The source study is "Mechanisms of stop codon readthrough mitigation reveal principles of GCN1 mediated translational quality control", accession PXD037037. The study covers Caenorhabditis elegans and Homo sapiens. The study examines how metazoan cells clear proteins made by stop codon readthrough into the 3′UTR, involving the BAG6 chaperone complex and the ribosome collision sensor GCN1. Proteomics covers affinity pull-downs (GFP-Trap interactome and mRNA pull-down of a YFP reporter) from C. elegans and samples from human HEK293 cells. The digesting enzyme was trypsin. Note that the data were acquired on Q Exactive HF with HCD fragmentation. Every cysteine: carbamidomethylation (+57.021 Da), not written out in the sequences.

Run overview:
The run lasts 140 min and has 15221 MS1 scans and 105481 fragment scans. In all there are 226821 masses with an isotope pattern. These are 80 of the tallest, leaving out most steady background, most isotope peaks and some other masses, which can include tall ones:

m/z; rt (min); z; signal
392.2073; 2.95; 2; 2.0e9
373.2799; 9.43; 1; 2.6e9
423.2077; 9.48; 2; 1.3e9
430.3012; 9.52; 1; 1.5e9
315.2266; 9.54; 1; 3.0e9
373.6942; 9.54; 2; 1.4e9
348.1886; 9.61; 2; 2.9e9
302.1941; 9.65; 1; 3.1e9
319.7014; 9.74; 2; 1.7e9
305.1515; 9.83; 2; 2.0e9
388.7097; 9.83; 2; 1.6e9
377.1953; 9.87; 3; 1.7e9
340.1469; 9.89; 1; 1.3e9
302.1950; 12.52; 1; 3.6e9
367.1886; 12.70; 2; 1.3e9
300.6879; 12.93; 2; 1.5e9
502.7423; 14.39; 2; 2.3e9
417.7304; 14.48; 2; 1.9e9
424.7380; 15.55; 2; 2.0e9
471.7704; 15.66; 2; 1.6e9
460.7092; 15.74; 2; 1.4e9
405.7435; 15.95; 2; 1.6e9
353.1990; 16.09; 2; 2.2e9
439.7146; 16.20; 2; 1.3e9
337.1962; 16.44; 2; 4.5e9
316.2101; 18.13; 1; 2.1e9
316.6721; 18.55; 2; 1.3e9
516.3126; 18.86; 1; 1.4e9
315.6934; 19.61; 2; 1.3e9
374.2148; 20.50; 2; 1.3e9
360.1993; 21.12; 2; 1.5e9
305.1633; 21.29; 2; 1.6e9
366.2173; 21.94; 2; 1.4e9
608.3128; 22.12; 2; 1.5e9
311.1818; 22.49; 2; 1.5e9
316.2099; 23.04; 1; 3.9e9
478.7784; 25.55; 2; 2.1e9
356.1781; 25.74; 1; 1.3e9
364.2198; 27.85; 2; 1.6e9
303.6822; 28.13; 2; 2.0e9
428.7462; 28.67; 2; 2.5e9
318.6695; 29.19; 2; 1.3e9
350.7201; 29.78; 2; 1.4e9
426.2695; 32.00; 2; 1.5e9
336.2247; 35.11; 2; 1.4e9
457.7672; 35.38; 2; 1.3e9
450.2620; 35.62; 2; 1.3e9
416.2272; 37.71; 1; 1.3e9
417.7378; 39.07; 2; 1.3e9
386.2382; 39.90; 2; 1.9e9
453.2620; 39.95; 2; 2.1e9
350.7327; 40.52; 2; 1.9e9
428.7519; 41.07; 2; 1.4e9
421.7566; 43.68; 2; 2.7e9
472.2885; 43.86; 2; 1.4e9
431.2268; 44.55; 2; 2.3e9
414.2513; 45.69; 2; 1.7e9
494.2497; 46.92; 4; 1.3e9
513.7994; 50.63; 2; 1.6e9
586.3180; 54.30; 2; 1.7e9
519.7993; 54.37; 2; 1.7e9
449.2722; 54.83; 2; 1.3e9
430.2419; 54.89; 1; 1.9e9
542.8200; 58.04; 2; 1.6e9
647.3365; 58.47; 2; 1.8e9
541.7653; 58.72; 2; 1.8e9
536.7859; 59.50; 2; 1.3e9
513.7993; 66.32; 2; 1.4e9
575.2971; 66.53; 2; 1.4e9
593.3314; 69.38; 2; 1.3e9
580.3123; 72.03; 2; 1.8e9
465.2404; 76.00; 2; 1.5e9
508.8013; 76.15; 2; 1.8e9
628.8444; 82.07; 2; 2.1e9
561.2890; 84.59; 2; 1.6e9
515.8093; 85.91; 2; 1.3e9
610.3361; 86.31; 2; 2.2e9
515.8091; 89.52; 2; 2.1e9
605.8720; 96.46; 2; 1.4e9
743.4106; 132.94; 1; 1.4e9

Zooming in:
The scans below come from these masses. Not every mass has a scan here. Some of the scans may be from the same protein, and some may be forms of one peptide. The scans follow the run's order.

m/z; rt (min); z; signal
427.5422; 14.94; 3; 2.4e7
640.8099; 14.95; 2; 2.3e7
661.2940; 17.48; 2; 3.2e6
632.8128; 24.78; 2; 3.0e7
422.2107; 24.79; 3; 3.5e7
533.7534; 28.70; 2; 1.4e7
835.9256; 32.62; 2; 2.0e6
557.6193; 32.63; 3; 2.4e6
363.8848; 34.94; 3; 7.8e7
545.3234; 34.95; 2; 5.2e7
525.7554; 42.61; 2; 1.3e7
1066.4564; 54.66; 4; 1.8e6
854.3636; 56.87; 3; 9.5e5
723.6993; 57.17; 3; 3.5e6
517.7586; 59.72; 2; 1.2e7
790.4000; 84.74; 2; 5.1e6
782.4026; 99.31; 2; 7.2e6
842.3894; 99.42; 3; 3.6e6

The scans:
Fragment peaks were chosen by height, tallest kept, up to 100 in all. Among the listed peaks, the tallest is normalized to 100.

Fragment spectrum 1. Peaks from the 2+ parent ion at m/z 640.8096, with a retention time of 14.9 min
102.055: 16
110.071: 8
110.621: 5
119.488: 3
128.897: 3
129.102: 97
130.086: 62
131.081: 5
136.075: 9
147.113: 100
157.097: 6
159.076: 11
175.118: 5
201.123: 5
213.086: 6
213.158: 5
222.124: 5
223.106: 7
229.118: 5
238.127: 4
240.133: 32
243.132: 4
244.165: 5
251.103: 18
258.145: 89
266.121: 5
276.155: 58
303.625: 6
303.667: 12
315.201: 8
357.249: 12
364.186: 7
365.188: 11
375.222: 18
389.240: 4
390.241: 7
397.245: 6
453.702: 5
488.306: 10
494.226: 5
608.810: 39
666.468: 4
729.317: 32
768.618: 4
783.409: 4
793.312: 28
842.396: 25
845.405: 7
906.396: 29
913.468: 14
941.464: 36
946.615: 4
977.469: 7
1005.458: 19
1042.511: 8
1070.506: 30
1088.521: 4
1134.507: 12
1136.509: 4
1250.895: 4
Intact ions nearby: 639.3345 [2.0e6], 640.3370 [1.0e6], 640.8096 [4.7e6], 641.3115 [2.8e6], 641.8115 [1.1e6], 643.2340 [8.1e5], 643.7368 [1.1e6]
Fragment assignments: 147.113: y1 | 276.155: y2 | 375.222: y3 | 488.306: y4 | 159.076: b2 | 793.312: b7 | 906.396: b8 | 453.702: b8^2+ | 1005.458: b9 | 1134.507: b10 | 129.102: y1-H2O | 130.086: y1-NH3 | 258.145: y2-H2O | 266.121: b5-H2O^2+ | 729.317: b7-CH4SO | 842.396: b8-CH4SO | 941.464: b9-CH4SO | 494.226: b9-H2O^2+ | 1070.506: b10-CH4SO | 131.081: a2 | 977.469: a9 | 608.810: parent-CH4SO^2+ | 201.123: internal DL-CO | 213.158: internal LV | 229.118: internal DL | 102.055: imm E
Leading candidate: ASSM[+15.9949]REDLVEK - 99%
Protein: Pericentriolar material 1 protein (PCM1, Q15154, Homo sapiens)

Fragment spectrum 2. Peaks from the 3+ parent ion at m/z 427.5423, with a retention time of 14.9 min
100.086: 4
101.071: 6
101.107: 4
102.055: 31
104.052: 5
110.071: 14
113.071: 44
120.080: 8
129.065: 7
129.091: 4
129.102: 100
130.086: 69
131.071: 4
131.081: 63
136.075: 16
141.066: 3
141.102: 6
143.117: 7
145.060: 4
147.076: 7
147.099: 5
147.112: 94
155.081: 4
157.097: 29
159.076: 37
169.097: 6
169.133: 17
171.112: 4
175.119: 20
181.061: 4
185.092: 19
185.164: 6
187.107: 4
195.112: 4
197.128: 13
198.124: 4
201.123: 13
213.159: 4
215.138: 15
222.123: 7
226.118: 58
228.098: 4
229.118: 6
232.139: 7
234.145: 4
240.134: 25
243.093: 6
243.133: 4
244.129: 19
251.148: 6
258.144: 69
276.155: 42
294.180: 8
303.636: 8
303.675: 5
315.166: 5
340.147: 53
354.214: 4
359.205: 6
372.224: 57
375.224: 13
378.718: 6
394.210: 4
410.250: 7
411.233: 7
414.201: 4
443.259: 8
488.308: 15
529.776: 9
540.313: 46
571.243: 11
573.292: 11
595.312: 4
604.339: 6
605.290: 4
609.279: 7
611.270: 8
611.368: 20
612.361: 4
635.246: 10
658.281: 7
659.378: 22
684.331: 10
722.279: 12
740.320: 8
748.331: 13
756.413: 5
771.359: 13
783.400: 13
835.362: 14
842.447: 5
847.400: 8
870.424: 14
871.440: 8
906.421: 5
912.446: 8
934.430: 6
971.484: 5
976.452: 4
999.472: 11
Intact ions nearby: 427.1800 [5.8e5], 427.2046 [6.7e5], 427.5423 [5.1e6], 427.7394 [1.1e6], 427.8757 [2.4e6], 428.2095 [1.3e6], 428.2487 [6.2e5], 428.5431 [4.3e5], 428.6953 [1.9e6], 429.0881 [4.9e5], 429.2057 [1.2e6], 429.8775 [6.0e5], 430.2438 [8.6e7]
The same neutral mass as scan 1, at another charge and at about the same time. The peaks in common include that scan's b2, y1, y2, y3 and y4.
Fragment assignments: 147.112: y1 | 276.155: y2 | 375.224: y3 | 488.308: y4 | 605.290: y10^2+ | 159.076: b2 | 129.102: y1-H2O | 130.086: y1-NH3 | 258.144: y2-H2O | 573.292: y10-CH4SO^2+ | 141.066: b2-H2O | 228.098: b3-H2O | 131.081: a2 | 101.107: imm K | 102.055: imm E | 104.052: imm M
Leading candidate: ASSM[+15.9949]REDLVEK - 99%
Protein: Pericentriolar material 1 protein (PCM1, Q15154, Homo sapiens)

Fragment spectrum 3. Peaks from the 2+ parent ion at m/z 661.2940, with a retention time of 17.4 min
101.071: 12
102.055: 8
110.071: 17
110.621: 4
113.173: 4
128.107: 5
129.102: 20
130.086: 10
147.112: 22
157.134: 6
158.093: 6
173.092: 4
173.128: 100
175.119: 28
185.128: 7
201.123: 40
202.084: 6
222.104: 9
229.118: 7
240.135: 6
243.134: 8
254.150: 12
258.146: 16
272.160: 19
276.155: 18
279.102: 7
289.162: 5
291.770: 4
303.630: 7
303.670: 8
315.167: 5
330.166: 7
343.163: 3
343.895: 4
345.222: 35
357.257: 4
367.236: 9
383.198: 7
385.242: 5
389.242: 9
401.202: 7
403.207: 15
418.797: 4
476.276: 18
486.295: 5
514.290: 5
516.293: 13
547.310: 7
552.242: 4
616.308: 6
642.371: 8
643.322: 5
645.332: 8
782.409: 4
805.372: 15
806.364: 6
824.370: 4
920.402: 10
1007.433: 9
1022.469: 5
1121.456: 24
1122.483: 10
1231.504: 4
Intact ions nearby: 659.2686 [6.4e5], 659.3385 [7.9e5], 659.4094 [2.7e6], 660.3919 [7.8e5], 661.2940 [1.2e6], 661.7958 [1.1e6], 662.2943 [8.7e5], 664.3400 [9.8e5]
Fragment assignments: 175.119: y1 | 289.162: y2 | 403.207: y3 | 516.293: y4 | 645.332: y5 | 805.372: y6 | 920.402: y7 | 1007.433: y8 | 1121.456: y9 | 201.123: b2 | 315.167: b3 | 158.093: y1-NH3 | 173.128: a2 | 102.055: imm E
Leading candidate: TVNSN[+0.9840]CEINNR - 99%
Protein: Pericentriolar material 1 protein (PCM1, Q15154, Homo sapiens)

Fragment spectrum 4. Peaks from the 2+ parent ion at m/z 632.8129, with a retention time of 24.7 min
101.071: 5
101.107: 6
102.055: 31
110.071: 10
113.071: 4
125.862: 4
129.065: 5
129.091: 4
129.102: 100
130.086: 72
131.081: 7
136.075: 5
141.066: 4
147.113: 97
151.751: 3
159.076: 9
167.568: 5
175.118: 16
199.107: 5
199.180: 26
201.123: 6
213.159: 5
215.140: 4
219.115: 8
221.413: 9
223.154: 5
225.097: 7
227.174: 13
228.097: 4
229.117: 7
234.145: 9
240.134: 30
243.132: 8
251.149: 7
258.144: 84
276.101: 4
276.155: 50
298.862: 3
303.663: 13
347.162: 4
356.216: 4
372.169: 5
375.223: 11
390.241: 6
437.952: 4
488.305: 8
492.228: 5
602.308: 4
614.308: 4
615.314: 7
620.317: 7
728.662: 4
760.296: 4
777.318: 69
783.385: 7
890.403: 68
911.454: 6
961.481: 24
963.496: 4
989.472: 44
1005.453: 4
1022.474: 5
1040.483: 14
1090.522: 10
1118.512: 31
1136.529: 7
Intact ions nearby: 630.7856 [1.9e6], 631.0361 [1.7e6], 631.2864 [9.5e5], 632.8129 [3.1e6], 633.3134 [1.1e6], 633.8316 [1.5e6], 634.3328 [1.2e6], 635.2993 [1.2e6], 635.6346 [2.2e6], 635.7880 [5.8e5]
Relative to scan 1, this peptide measures about 15.99 Da lighter. Shared peaks include that scan's b2, y1, y2, y3 and y4. Shifted by that mass: scan 1's b7 to 777.318, b8 to 890.403, b9 to 989.472, b10 to 1118.512.
Fragment assignments: 147.113: y1 | 276.155: y2 | 375.223: y3 | 488.305: y4 | 159.076: b2 | 777.318: b7 | 890.403: b8 | 989.472: b9 | 1118.512: b10 | 129.102: y1-H2O | 130.086: y1-NH3 | 258.144: y2-H2O | 141.066: b2-H2O | 228.097: b3-H2O | 760.296: b7-NH3 | 131.081: a2 | 961.481: a9 | 1090.522: a10 | 201.123: internal DL-CO | 213.159: internal LV | 229.117: internal DL | 101.107: imm K | 102.055: imm E
Leading candidate: ASSMREDLVEK - 98%
Protein: Pericentriolar material 1 protein (PCM1, Q15154, Homo sapiens)

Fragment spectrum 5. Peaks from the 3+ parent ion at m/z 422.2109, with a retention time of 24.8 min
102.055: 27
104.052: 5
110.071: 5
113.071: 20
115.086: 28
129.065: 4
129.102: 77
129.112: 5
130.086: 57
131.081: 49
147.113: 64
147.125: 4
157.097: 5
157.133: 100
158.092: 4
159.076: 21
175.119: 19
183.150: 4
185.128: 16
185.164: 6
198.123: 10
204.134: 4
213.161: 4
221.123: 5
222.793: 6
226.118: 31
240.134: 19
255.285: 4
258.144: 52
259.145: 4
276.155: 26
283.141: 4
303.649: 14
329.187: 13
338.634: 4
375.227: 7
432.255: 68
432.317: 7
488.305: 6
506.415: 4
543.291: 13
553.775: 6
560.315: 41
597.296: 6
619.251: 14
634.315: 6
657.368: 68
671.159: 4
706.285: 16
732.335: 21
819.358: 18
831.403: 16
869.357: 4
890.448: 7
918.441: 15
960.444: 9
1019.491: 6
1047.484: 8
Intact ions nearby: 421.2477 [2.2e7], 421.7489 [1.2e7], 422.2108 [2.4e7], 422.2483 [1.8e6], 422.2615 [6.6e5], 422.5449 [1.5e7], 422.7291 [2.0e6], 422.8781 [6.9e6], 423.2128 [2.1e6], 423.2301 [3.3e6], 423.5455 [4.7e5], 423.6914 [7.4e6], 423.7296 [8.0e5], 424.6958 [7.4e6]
The same neutral mass as scan 4, at another charge and at about the same time. The peaks in common include that scan's b2, y1, y2, y3 and y4.
Fragment assignments: 147.113: y1 | 276.155: y2 | 375.227: y3 | 488.305: y4 | 553.775: y9^2+ | 597.296: y10^2+ | 159.076: b2 | 129.102: y1-H2O | 130.086: y1-NH3 | 258.144: y2-H2O | 131.081: a2 | 102.055: imm E | 104.052: imm M | 129.112: imm R
Leading candidate: ASSMREDLVEK - 99%
Protein: Pericentriolar material 1 protein (PCM1, Q15154, Homo sapiens)

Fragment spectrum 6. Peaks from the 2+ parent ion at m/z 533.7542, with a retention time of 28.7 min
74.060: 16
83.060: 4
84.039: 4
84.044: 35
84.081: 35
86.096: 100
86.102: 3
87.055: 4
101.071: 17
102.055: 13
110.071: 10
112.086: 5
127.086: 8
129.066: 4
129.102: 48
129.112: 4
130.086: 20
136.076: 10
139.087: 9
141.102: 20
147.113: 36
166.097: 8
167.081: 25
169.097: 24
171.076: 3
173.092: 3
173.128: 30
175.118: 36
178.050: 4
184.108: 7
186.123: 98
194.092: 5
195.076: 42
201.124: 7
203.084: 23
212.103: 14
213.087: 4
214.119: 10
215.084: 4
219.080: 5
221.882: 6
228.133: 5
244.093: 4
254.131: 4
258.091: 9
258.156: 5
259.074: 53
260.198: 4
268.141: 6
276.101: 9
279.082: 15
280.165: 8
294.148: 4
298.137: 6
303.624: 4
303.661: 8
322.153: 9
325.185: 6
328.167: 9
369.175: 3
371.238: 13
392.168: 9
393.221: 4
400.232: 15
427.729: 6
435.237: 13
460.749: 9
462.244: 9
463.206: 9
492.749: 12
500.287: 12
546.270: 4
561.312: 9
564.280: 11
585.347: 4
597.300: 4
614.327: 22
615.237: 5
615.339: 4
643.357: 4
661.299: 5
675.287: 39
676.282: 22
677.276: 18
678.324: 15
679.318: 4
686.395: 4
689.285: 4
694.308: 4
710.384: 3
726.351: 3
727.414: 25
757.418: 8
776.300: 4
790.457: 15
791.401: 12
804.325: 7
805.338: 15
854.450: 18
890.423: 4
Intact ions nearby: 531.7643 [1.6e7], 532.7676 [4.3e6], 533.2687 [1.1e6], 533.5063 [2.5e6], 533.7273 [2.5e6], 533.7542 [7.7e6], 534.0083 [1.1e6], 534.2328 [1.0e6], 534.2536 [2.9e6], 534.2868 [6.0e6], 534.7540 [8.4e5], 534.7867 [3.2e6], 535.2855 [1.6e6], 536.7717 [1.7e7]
Fragment assignments: 175.118: y1 | 322.153: y2 | 435.237: y3 | 564.280: y4 | 678.324: y5 | 791.401: y6 | 276.101: b2 | 258.156: y2-CH4SO | 371.238: y3-CH4SO | 546.270: y4-H2O | 614.327: y5-CH4SO | 661.299: y5-NH3 | 212.103: b2-CH4SO | 258.091: b2-H2O | 259.074: b2-NH3 | 325.185: b3-CH4SO | 615.237: b5-NH3 | 101.071: a1 | 84.044: imm E-H2O | 86.096: imm L/I | 87.055: imm N | 102.055: imm E | 112.086: imm R-NH3 | 129.112: imm R
Leading candidate: QM[+15.9949]LNELM[+15.9949]R - 99%
Protein: Pericentriolar material 1 protein (PCM1, Q15154, Homo sapiens)

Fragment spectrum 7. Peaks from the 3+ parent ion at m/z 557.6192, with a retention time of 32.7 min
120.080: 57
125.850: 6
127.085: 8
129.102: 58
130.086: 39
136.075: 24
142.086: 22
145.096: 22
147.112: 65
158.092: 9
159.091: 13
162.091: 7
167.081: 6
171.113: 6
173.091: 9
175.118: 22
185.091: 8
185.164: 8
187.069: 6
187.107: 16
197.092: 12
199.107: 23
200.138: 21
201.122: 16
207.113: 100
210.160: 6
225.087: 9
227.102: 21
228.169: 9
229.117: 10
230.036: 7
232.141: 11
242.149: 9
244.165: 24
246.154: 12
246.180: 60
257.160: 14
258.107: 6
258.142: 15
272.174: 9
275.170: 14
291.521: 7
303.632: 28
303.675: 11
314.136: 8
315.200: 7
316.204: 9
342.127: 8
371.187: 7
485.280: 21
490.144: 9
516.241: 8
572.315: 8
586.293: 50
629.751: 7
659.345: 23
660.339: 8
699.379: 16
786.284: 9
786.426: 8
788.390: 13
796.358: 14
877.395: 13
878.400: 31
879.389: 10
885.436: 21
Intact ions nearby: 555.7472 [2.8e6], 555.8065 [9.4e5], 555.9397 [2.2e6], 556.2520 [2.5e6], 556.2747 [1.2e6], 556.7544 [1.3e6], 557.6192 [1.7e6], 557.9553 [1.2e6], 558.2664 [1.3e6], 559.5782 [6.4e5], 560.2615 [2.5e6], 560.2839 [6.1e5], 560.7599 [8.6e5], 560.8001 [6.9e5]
Fragment assignments: 175.118: y1 | 232.141: y2 | 485.280: y5 | 572.315: y6 | 659.345: y7 | 788.390: y8 | 885.436: y9 | 586.293: b5 | 699.379: b6 | 158.092: y1-NH3 | 120.080: b2-NH3^2+ | 314.136: internal SPE
Leading candidate: RVTNDISPESSPGVGR - 99%
Protein: Pericentriolar material 1 protein (PCM1, Q15154, Homo sapiens)

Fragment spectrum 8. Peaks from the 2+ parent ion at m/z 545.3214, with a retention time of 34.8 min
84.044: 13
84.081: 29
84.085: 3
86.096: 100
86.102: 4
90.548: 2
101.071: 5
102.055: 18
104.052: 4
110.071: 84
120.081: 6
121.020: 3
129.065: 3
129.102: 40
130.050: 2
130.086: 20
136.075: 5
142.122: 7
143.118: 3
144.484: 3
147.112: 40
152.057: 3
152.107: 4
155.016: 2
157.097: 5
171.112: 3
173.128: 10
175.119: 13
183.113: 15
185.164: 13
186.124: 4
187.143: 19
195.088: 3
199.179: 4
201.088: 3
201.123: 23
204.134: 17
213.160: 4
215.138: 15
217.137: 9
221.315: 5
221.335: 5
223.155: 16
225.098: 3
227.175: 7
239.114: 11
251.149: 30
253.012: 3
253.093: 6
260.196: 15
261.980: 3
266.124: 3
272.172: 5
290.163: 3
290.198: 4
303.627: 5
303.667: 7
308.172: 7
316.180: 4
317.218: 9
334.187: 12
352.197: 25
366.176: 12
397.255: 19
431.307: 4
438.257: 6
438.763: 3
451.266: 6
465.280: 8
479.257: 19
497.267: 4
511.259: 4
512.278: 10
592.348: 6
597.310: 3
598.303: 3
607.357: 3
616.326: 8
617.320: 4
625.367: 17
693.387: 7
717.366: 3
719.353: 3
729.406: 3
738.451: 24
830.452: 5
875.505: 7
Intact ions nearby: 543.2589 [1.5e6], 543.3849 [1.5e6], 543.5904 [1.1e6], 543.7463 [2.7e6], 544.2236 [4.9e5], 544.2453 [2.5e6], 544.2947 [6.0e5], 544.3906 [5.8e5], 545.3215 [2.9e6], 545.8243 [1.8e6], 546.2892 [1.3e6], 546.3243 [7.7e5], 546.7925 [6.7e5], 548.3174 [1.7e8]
Fragment assignments: 147.112: y1 | 260.196: y2 | 397.255: y3 | 512.278: y4 | 625.367: y5 | 738.451: y6 | 875.505: y7 | 438.257: y7^2+ | 215.138: b2 | 352.197: b3 | 465.280: b4 | 693.387: b6 | 830.452: b7 | 129.102: y1-H2O | 130.086: y1-NH3 | 607.357: y5-H2O | 334.187: b3-H2O | 187.143: a2 | 199.179: internal LI-CO | 223.155: internal HL-CO | 225.098: internal DH-CO | 227.175: internal LI | 239.114: internal TH | 251.149: internal HL | 253.093: internal DH | 366.176: internal IDH | 479.257: internal HLID | 84.081: imm K-NH3 | 86.096: imm L/I | 110.071: imm H
Leading candidate: LTHLIDHLK - 99%
Protein: Pericentriolar material 1 protein (PCM1, Q15154, Homo sapiens)

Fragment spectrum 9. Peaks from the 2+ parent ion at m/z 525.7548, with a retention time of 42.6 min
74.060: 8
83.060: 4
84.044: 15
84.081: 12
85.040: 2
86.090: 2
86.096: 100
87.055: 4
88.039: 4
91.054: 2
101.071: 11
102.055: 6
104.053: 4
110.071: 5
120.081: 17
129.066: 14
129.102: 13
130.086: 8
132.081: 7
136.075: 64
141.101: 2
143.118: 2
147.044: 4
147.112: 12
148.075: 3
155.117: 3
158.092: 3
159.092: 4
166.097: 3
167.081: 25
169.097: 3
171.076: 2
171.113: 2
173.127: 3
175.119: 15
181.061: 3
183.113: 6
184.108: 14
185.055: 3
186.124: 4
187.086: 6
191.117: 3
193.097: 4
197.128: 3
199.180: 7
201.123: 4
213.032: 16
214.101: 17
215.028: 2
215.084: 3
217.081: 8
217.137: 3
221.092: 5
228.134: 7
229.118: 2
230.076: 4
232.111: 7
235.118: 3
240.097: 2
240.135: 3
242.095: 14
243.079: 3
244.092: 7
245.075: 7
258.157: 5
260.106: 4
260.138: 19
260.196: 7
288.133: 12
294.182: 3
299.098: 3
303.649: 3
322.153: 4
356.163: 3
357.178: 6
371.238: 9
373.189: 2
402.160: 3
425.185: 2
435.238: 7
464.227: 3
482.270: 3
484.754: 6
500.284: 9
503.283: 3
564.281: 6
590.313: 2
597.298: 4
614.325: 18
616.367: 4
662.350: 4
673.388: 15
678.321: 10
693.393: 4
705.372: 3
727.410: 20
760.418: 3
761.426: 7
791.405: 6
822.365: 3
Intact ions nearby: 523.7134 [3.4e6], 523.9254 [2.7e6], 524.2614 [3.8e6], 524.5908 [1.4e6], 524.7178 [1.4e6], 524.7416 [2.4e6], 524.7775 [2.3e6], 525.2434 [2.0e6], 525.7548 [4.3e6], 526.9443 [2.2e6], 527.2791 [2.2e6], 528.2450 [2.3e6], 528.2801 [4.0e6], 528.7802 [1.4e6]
Against scan 6, the neutral mass is about 16.00 Da lighter. Recurring here: scan 6's y1, y2, y3, y4, y5 and y6. Moved by the same mass: that scan's b2 to 260.106.
Fragment assignments: 175.119: y1 | 322.153: y2 | 435.238: y3 | 564.281: y4 | 678.321: y5 | 791.405: y6 | 260.106: b2 | 373.189: b3 | 158.092: y1-NH3 | 258.157: y2-CH4SO | 371.238: y3-CH4SO | 500.284: y4-CH4SO | 614.325: y5-CH4SO | 727.410: y6-CH4SO | 242.095: b2-H2O | 243.079: b2-NH3 | 356.163: b3-NH3 | 101.071: a1 | 232.111: a2 | 357.178: internal LNE | 84.044: imm E-H2O | 86.096: imm L/I | 87.055: imm N | 102.055: imm E | 104.053: imm M
Leading candidate: QMLNELM[+15.9949]R - 99%
Protein: Pericentriolar material 1 protein (PCM1, Q15154, Homo sapiens)

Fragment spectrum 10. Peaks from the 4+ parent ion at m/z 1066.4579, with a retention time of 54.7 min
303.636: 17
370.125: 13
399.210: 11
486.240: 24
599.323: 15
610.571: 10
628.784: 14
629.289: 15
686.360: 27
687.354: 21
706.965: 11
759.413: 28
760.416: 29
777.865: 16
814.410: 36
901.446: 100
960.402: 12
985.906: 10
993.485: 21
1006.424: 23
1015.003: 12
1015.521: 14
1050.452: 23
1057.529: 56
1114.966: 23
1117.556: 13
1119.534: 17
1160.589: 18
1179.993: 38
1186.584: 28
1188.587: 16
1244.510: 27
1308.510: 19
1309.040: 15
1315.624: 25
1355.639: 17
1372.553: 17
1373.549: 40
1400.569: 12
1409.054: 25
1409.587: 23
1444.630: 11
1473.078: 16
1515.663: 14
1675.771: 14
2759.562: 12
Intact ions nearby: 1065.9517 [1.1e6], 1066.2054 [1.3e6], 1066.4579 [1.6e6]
Fragment assignments: 399.210: y3 | 486.240: y4 | 599.323: y5 | 686.360: y6 | 814.410: y8 | 901.446: y9 | 1057.529: y11 | 1186.584: y12 | 1315.624: y13 | 1006.424: b8 | 628.784: b10^2+ | 1355.639: b11 | 777.865: b13^2+ | 1050.452: b18^2+ | 1114.966: b19^2+ | 1308.510: b22^2+ | 1473.078: b25^2+ | 1409.054: y26-NH3^2+ | 629.289: b10^2+ M+1
Leading candidate: YNREGEQEIHVAQGEDDEEEEEEAEEEGVSGASLSSHR at M+3 - 90%
Protein: Pericentriolar material 1 protein (PCM1, Q15154, Homo sapiens)

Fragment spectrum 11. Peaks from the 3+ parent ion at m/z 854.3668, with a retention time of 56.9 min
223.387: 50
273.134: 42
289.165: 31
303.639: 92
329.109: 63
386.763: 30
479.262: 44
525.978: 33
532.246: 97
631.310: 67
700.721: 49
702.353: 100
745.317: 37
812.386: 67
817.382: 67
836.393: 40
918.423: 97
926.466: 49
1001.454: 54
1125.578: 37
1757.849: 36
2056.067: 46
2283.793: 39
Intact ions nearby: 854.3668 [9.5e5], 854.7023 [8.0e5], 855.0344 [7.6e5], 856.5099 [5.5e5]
Fragment assignments: 289.165: y2 | 532.246: y4 | 631.310: y5 | 702.353: y6 | 817.382: y7 | 918.423: y8 | 479.262: b4
Leading candidate: ELVHYYEQTSDMM[+15.9949]TDAVNENR - 50%; alternatively ELVHYYEQTSDM[+15.9949]MTDAVNENR - 40%
Same sequence; the site is what is uncertain.
Protein: Pericentriolar material 1 protein (PCM1, Q15154, Homo sapiens)

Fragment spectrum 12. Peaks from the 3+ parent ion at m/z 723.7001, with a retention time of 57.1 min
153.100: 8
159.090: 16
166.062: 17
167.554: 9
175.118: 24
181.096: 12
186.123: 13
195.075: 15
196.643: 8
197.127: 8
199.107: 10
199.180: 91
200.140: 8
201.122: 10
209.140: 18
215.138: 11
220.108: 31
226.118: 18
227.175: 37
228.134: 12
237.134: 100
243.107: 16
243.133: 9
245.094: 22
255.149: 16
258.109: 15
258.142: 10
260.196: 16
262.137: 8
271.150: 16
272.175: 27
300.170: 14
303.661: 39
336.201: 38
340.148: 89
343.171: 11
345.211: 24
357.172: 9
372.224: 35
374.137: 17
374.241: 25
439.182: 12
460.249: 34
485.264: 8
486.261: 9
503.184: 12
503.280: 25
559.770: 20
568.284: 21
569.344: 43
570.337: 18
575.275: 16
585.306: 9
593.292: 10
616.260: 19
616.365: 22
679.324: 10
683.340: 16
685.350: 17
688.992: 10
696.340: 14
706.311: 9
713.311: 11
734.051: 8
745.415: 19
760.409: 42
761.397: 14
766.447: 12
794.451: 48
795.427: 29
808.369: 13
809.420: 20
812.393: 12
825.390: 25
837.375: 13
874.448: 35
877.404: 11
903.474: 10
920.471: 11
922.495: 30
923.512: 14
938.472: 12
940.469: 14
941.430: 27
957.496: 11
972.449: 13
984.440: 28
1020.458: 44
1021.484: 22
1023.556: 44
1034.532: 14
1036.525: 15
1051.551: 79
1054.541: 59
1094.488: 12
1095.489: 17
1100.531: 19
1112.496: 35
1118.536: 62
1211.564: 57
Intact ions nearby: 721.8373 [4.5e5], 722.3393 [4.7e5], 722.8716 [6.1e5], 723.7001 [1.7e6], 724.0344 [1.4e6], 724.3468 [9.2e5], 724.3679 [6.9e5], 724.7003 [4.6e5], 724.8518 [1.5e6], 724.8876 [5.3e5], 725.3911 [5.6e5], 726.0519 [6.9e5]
Fragment assignments: 260.196: y2 | 374.241: y3 | 503.280: y4 | 616.365: y5 | 745.415: y6 | 874.448: y7 | 1021.484: y8 | 1118.536: y9 | 559.770: y9^2+ | 227.175: b2 | 569.344: b5 | 794.451: b7 | 922.495: b8 | 1051.551: b9 | 485.264: y4-H2O | 486.261: y4-NH3 | 300.170: y5-NH3^2+ | 1054.541: y9-CH4SO | 1100.531: y9-H2O | 679.324: y11-H2O^2+ | 1034.532: b9-NH3 | 825.390: b14-NH3^2+ | 199.180: a2 | 1023.556: a9 | 343.171: internal ARD | 374.137: internal EPM[+15.9949] | 616.260: internal PM[+15.9949]EEI
Leading candidate: ILARDPQQEPM[+15.9949]EEIENLK - 99%
Protein: Pericentriolar material 1 protein (PCM1, Q15154, Homo sapiens)

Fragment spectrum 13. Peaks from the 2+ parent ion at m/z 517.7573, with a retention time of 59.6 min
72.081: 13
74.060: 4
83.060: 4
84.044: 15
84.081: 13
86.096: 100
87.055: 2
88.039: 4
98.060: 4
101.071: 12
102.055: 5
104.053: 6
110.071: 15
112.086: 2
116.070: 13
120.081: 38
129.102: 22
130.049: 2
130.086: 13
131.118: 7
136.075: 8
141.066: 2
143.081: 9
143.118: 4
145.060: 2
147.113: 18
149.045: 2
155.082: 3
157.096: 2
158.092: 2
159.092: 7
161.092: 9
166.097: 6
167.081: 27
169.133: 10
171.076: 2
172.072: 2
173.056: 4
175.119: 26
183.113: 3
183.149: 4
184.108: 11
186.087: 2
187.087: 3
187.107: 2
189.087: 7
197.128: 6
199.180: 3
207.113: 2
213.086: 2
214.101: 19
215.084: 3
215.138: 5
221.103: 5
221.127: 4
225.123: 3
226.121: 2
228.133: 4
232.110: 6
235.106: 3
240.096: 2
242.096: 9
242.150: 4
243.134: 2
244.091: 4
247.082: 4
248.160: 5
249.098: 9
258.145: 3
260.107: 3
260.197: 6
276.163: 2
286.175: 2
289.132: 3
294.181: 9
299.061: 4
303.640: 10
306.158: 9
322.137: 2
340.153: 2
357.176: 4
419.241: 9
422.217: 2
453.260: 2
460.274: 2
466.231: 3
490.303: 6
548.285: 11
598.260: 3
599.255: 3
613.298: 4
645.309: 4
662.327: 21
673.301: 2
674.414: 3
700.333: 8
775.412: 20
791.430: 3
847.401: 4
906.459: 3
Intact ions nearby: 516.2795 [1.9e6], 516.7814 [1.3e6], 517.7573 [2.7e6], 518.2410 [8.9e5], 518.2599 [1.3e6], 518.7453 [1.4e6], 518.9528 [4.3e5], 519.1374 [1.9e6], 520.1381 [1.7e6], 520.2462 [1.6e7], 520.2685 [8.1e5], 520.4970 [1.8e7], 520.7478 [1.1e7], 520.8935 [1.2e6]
Compared with scan 9, this peptide measures about 16.00 Da lighter. Shared peaks include scan 9's b2 and y1. Moved by the same mass: scan 9's y2 to 306.158, y3 to 419.241, y4 to 548.285, y5 to 662.327, y6 to 775.412.
Fragment assignments: 175.119: y1 | 306.158: y2 | 419.241: y3 | 548.285: y4 | 662.327: y5 | 775.412: y6 | 906.459: y7 | 260.107: b2 | 158.092: y1-NH3 | 289.132: y2-NH3 | 645.309: y5-NH3 | 242.096: b2-H2O | 598.260: b5-H2O | 599.255: b5-NH3 | 101.071: a1 | 232.110: a2 | 357.176: internal LNE | 84.044: imm E-H2O | 86.096: imm L/I | 87.055: imm N | 102.055: imm E | 104.053: imm M | 112.086: imm R-NH3
Leading candidate: QMLNELMR - 99%
Protein: Pericentriolar material 1 protein (PCM1, Q15154, Homo sapiens)

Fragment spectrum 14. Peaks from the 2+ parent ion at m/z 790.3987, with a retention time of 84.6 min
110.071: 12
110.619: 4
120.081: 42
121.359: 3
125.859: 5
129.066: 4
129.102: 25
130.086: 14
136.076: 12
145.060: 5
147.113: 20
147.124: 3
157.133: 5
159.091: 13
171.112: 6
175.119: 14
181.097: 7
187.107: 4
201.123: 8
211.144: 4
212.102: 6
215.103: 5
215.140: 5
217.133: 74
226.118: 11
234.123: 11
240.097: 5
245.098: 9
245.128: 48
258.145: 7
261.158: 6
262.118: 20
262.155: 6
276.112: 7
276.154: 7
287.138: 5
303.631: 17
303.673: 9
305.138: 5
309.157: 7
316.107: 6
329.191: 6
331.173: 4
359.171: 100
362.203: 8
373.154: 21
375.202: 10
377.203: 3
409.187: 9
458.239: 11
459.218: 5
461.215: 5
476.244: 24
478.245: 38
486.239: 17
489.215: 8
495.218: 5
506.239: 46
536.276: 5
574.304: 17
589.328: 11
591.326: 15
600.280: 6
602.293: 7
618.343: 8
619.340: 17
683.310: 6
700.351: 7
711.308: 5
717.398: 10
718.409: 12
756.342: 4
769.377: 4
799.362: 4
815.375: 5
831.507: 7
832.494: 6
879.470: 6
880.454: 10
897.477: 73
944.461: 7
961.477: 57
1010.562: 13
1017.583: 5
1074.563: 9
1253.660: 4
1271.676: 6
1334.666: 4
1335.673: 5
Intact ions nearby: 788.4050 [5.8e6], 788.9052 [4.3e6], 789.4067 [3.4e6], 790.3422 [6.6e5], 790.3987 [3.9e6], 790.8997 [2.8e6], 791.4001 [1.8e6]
Fragment assignments: 147.113: y1 | 261.158: y2 | 362.203: y3 | 476.244: y4 | 589.328: y5 | 961.477: y8 | 1074.563: y9 | 1335.673: y11 | 245.128: b2 | 359.171: b3 | 506.239: b4 | 129.102: y1-H2O | 130.086: y1-NH3 | 458.239: y4-H2O | 459.218: y4-NH3 | 897.477: y8-CH4SO | 944.461: y8-NH3 | 1010.562: y9-CH4SO | 1271.676: y11-CH4SO | 489.215: b4-NH3 | 602.293: b5-NH3 | 217.133: a2 | 331.173: a3 | 478.245: a4 | 211.144: internal LP | 234.123: internal FN-CO | 262.118: internal FN | 373.154: internal PM[+15.9949]Q | 375.202: internal NFL | 409.187: internal FNF | 486.239: internal LPM[+15.9949]Q | 600.280: internal PM[+15.9949]QIN | 120.081: imm F
Leading candidate: PFNFLPM[+15.9949]QINTNK - 99%
Protein: Pericentriolar material 1 protein (PCM1, Q15154, Homo sapiens)

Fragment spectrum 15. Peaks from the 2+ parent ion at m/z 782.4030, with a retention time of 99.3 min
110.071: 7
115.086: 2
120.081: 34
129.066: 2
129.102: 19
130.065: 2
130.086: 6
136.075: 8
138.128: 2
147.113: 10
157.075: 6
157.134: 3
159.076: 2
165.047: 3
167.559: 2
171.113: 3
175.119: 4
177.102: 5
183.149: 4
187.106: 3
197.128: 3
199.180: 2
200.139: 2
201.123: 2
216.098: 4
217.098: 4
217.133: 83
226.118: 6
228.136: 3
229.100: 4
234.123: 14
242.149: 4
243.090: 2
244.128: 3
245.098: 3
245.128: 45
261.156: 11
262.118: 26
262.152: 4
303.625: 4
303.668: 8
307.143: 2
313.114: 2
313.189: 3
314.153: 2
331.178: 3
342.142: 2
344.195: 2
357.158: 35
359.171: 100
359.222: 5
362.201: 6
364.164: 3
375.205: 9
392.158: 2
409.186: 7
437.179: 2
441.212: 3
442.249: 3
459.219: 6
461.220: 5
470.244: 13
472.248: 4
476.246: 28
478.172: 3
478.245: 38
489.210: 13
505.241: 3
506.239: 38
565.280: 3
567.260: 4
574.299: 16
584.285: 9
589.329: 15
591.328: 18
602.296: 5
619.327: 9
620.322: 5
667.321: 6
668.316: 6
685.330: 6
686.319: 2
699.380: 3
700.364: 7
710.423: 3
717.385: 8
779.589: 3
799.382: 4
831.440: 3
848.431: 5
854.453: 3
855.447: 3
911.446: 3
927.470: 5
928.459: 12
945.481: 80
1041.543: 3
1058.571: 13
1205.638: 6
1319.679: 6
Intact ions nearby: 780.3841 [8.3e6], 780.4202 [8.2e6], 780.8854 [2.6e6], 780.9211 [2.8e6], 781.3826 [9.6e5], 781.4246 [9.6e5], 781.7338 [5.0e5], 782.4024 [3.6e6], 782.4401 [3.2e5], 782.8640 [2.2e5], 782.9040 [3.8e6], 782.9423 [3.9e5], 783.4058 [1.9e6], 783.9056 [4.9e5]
Relative to scan 14, this peptide measures about 15.99 Da lighter. Shared peaks include scan 14's b2, b3, b4, y1, y2, y3, y4 and y5. Shifted by that mass: scan 14's y8 to 945.481, y9 to 1058.571, y11 to 1319.679.
Fragment assignments: 147.113: y1 | 261.156: y2 | 362.201: y3 | 476.246: y4 | 589.329: y5 | 717.385: y6 | 848.431: y7 | 945.481: y8 | 1058.571: y9 | 1205.638: y10 | 1319.679: y11 | 245.128: b2 | 359.171: b3 | 506.239: b4 | 619.327: b5 | 129.102: y1-H2O | 130.086: y1-NH3 | 244.128: y2-NH3 | 344.195: y3-H2O | 459.219: y4-NH3 | 699.380: y6-H2O | 700.364: y6-NH3 | 927.470: y8-H2O | 928.459: y8-NH3 | 1041.543: y9-NH3 | 342.142: b3-NH3 | 489.210: b4-NH3 | 602.296: b5-NH3 | 217.133: a2 | 331.178: a3 | 478.245: a4 | 591.328: a5 | 200.139: internal IN-CO | 216.098: internal NT | 228.136: internal IN | 229.100: internal PM | 234.123: internal FN-CO | 242.149: internal QI | 262.118: internal FN | 357.158: internal PMQ | 375.205: internal NFL | 409.186: internal FNF | 470.244: internal LPMQ | 584.285: internal PMQIN | 685.330: internal PMQINT | 120.081: imm F
Leading candidate: PFNFLPMQINTNK - 99%
Protein: Pericentriolar material 1 protein (PCM1, Q15154, Homo sapiens)

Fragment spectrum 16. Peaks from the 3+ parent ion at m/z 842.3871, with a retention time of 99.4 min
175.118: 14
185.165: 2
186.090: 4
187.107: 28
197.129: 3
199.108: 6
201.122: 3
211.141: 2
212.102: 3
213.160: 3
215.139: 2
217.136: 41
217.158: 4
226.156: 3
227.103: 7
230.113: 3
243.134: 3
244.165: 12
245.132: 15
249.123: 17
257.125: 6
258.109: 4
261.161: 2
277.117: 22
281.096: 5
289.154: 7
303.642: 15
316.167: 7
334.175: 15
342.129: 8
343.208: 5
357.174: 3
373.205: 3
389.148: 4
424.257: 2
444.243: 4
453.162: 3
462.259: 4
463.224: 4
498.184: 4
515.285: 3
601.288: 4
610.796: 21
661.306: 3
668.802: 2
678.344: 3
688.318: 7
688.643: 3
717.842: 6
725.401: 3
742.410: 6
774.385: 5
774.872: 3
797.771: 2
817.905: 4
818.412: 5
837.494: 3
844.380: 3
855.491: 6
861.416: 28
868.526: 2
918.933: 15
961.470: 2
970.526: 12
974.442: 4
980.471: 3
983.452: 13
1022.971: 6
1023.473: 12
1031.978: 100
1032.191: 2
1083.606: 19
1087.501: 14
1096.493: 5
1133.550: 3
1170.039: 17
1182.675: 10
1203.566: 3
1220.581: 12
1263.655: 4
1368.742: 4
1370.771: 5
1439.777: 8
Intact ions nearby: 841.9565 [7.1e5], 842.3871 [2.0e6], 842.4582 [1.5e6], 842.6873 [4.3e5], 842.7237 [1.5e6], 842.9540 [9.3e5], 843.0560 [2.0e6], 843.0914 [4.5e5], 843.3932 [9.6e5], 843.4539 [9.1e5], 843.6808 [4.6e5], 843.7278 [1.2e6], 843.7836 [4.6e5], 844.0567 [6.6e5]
Fragment assignments: 175.118: y1 | 462.259: y3 | 678.344: y5 | 1220.581: y9 | 610.796: y9^2+ | 717.842: y11^2+ | 774.385: y12^2+ | 817.905: y13^2+ | 861.416: y14^2+ | 918.933: y15^2+ | 983.452: y16^2+ | 1031.978: y17^2+ | 1096.493: y18^2+ | 1170.039: y19^2+ | 187.107: b2 | 334.175: b3 | 463.224: b4 | 661.306: y5-NH3 | 1203.566: y9-NH3 | 974.442: y16-H2O^2+ | 1022.971: y17-H2O^2+ | 1023.473: y17-NH3^2+ | 1087.501: y18-H2O^2+ | 316.167: b3-H2O | 185.165: internal IV-CO | 199.108: internal EP-CO | 201.122: internal SI | 213.160: internal IV | 215.139: internal EL-CO | 227.103: internal EP | 243.134: internal EL | 249.123: internal FE-CO | 277.117: internal FE | 342.129: internal PED | 357.174: internal NEL | 818.412: y13^2+ M+1
Leading candidate: SVFEPEDSSIVDNELWSEMRR - 99%
Protein: Pericentriolar material 1 protein (PCM1, Q15154, Homo sapiens)

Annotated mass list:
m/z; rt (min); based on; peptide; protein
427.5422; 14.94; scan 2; ASSM[+15.9949]REDLVEK; PCM1
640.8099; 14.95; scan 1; ASSM[+15.9949]REDLVEK; PCM1
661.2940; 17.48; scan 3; TVNSN[+0.9840]CEINNR; PCM1
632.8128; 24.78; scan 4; ASSMREDLVEK; PCM1
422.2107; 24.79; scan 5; ASSMREDLVEK; PCM1
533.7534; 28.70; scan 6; QM[+15.9949]LNELM[+15.9949]R; PCM1
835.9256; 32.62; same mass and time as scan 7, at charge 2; RVTNDISPESSPGVGR; PCM1
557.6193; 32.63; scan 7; RVTNDISPESSPGVGR; PCM1
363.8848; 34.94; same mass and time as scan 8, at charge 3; LTHLIDHLK; PCM1
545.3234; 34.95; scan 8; LTHLIDHLK; PCM1
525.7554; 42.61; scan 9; QMLNELM[+15.9949]R; PCM1
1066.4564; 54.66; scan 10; YNREGEQEIHVAQGEDDEEEEEEAEEEGVSGASLSSHR at M+3; PCM1
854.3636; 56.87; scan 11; ELVHYYEQTSDMM[+15.9949]TDAVNENR (site uncertain); PCM1
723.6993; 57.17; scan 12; ILARDPQQEPM[+15.9949]EEIENLK; PCM1
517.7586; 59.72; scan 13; QMLNELMR; PCM1
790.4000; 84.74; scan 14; PFNFLPM[+15.9949]QINTNK; PCM1
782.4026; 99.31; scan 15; PFNFLPMQINTNK; PCM1
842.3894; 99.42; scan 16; SVFEPEDSSIVDNELWSEMRR; PCM1

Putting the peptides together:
- Scans 1, 2, 3, 4, 5, 6, 7, 8, 9, 10, 11, 12, 13, 14, 15 and 16: 10 peptides of Pericentriolar material 1 protein (PCM1, Q15154, Homo sapiens). These scans cover residues 59-74, 140-152, 219-229, 239-247, 260-277, 505-525, 577-587, 605-642, 808-828 and 1077-1084 of its 2024 residues.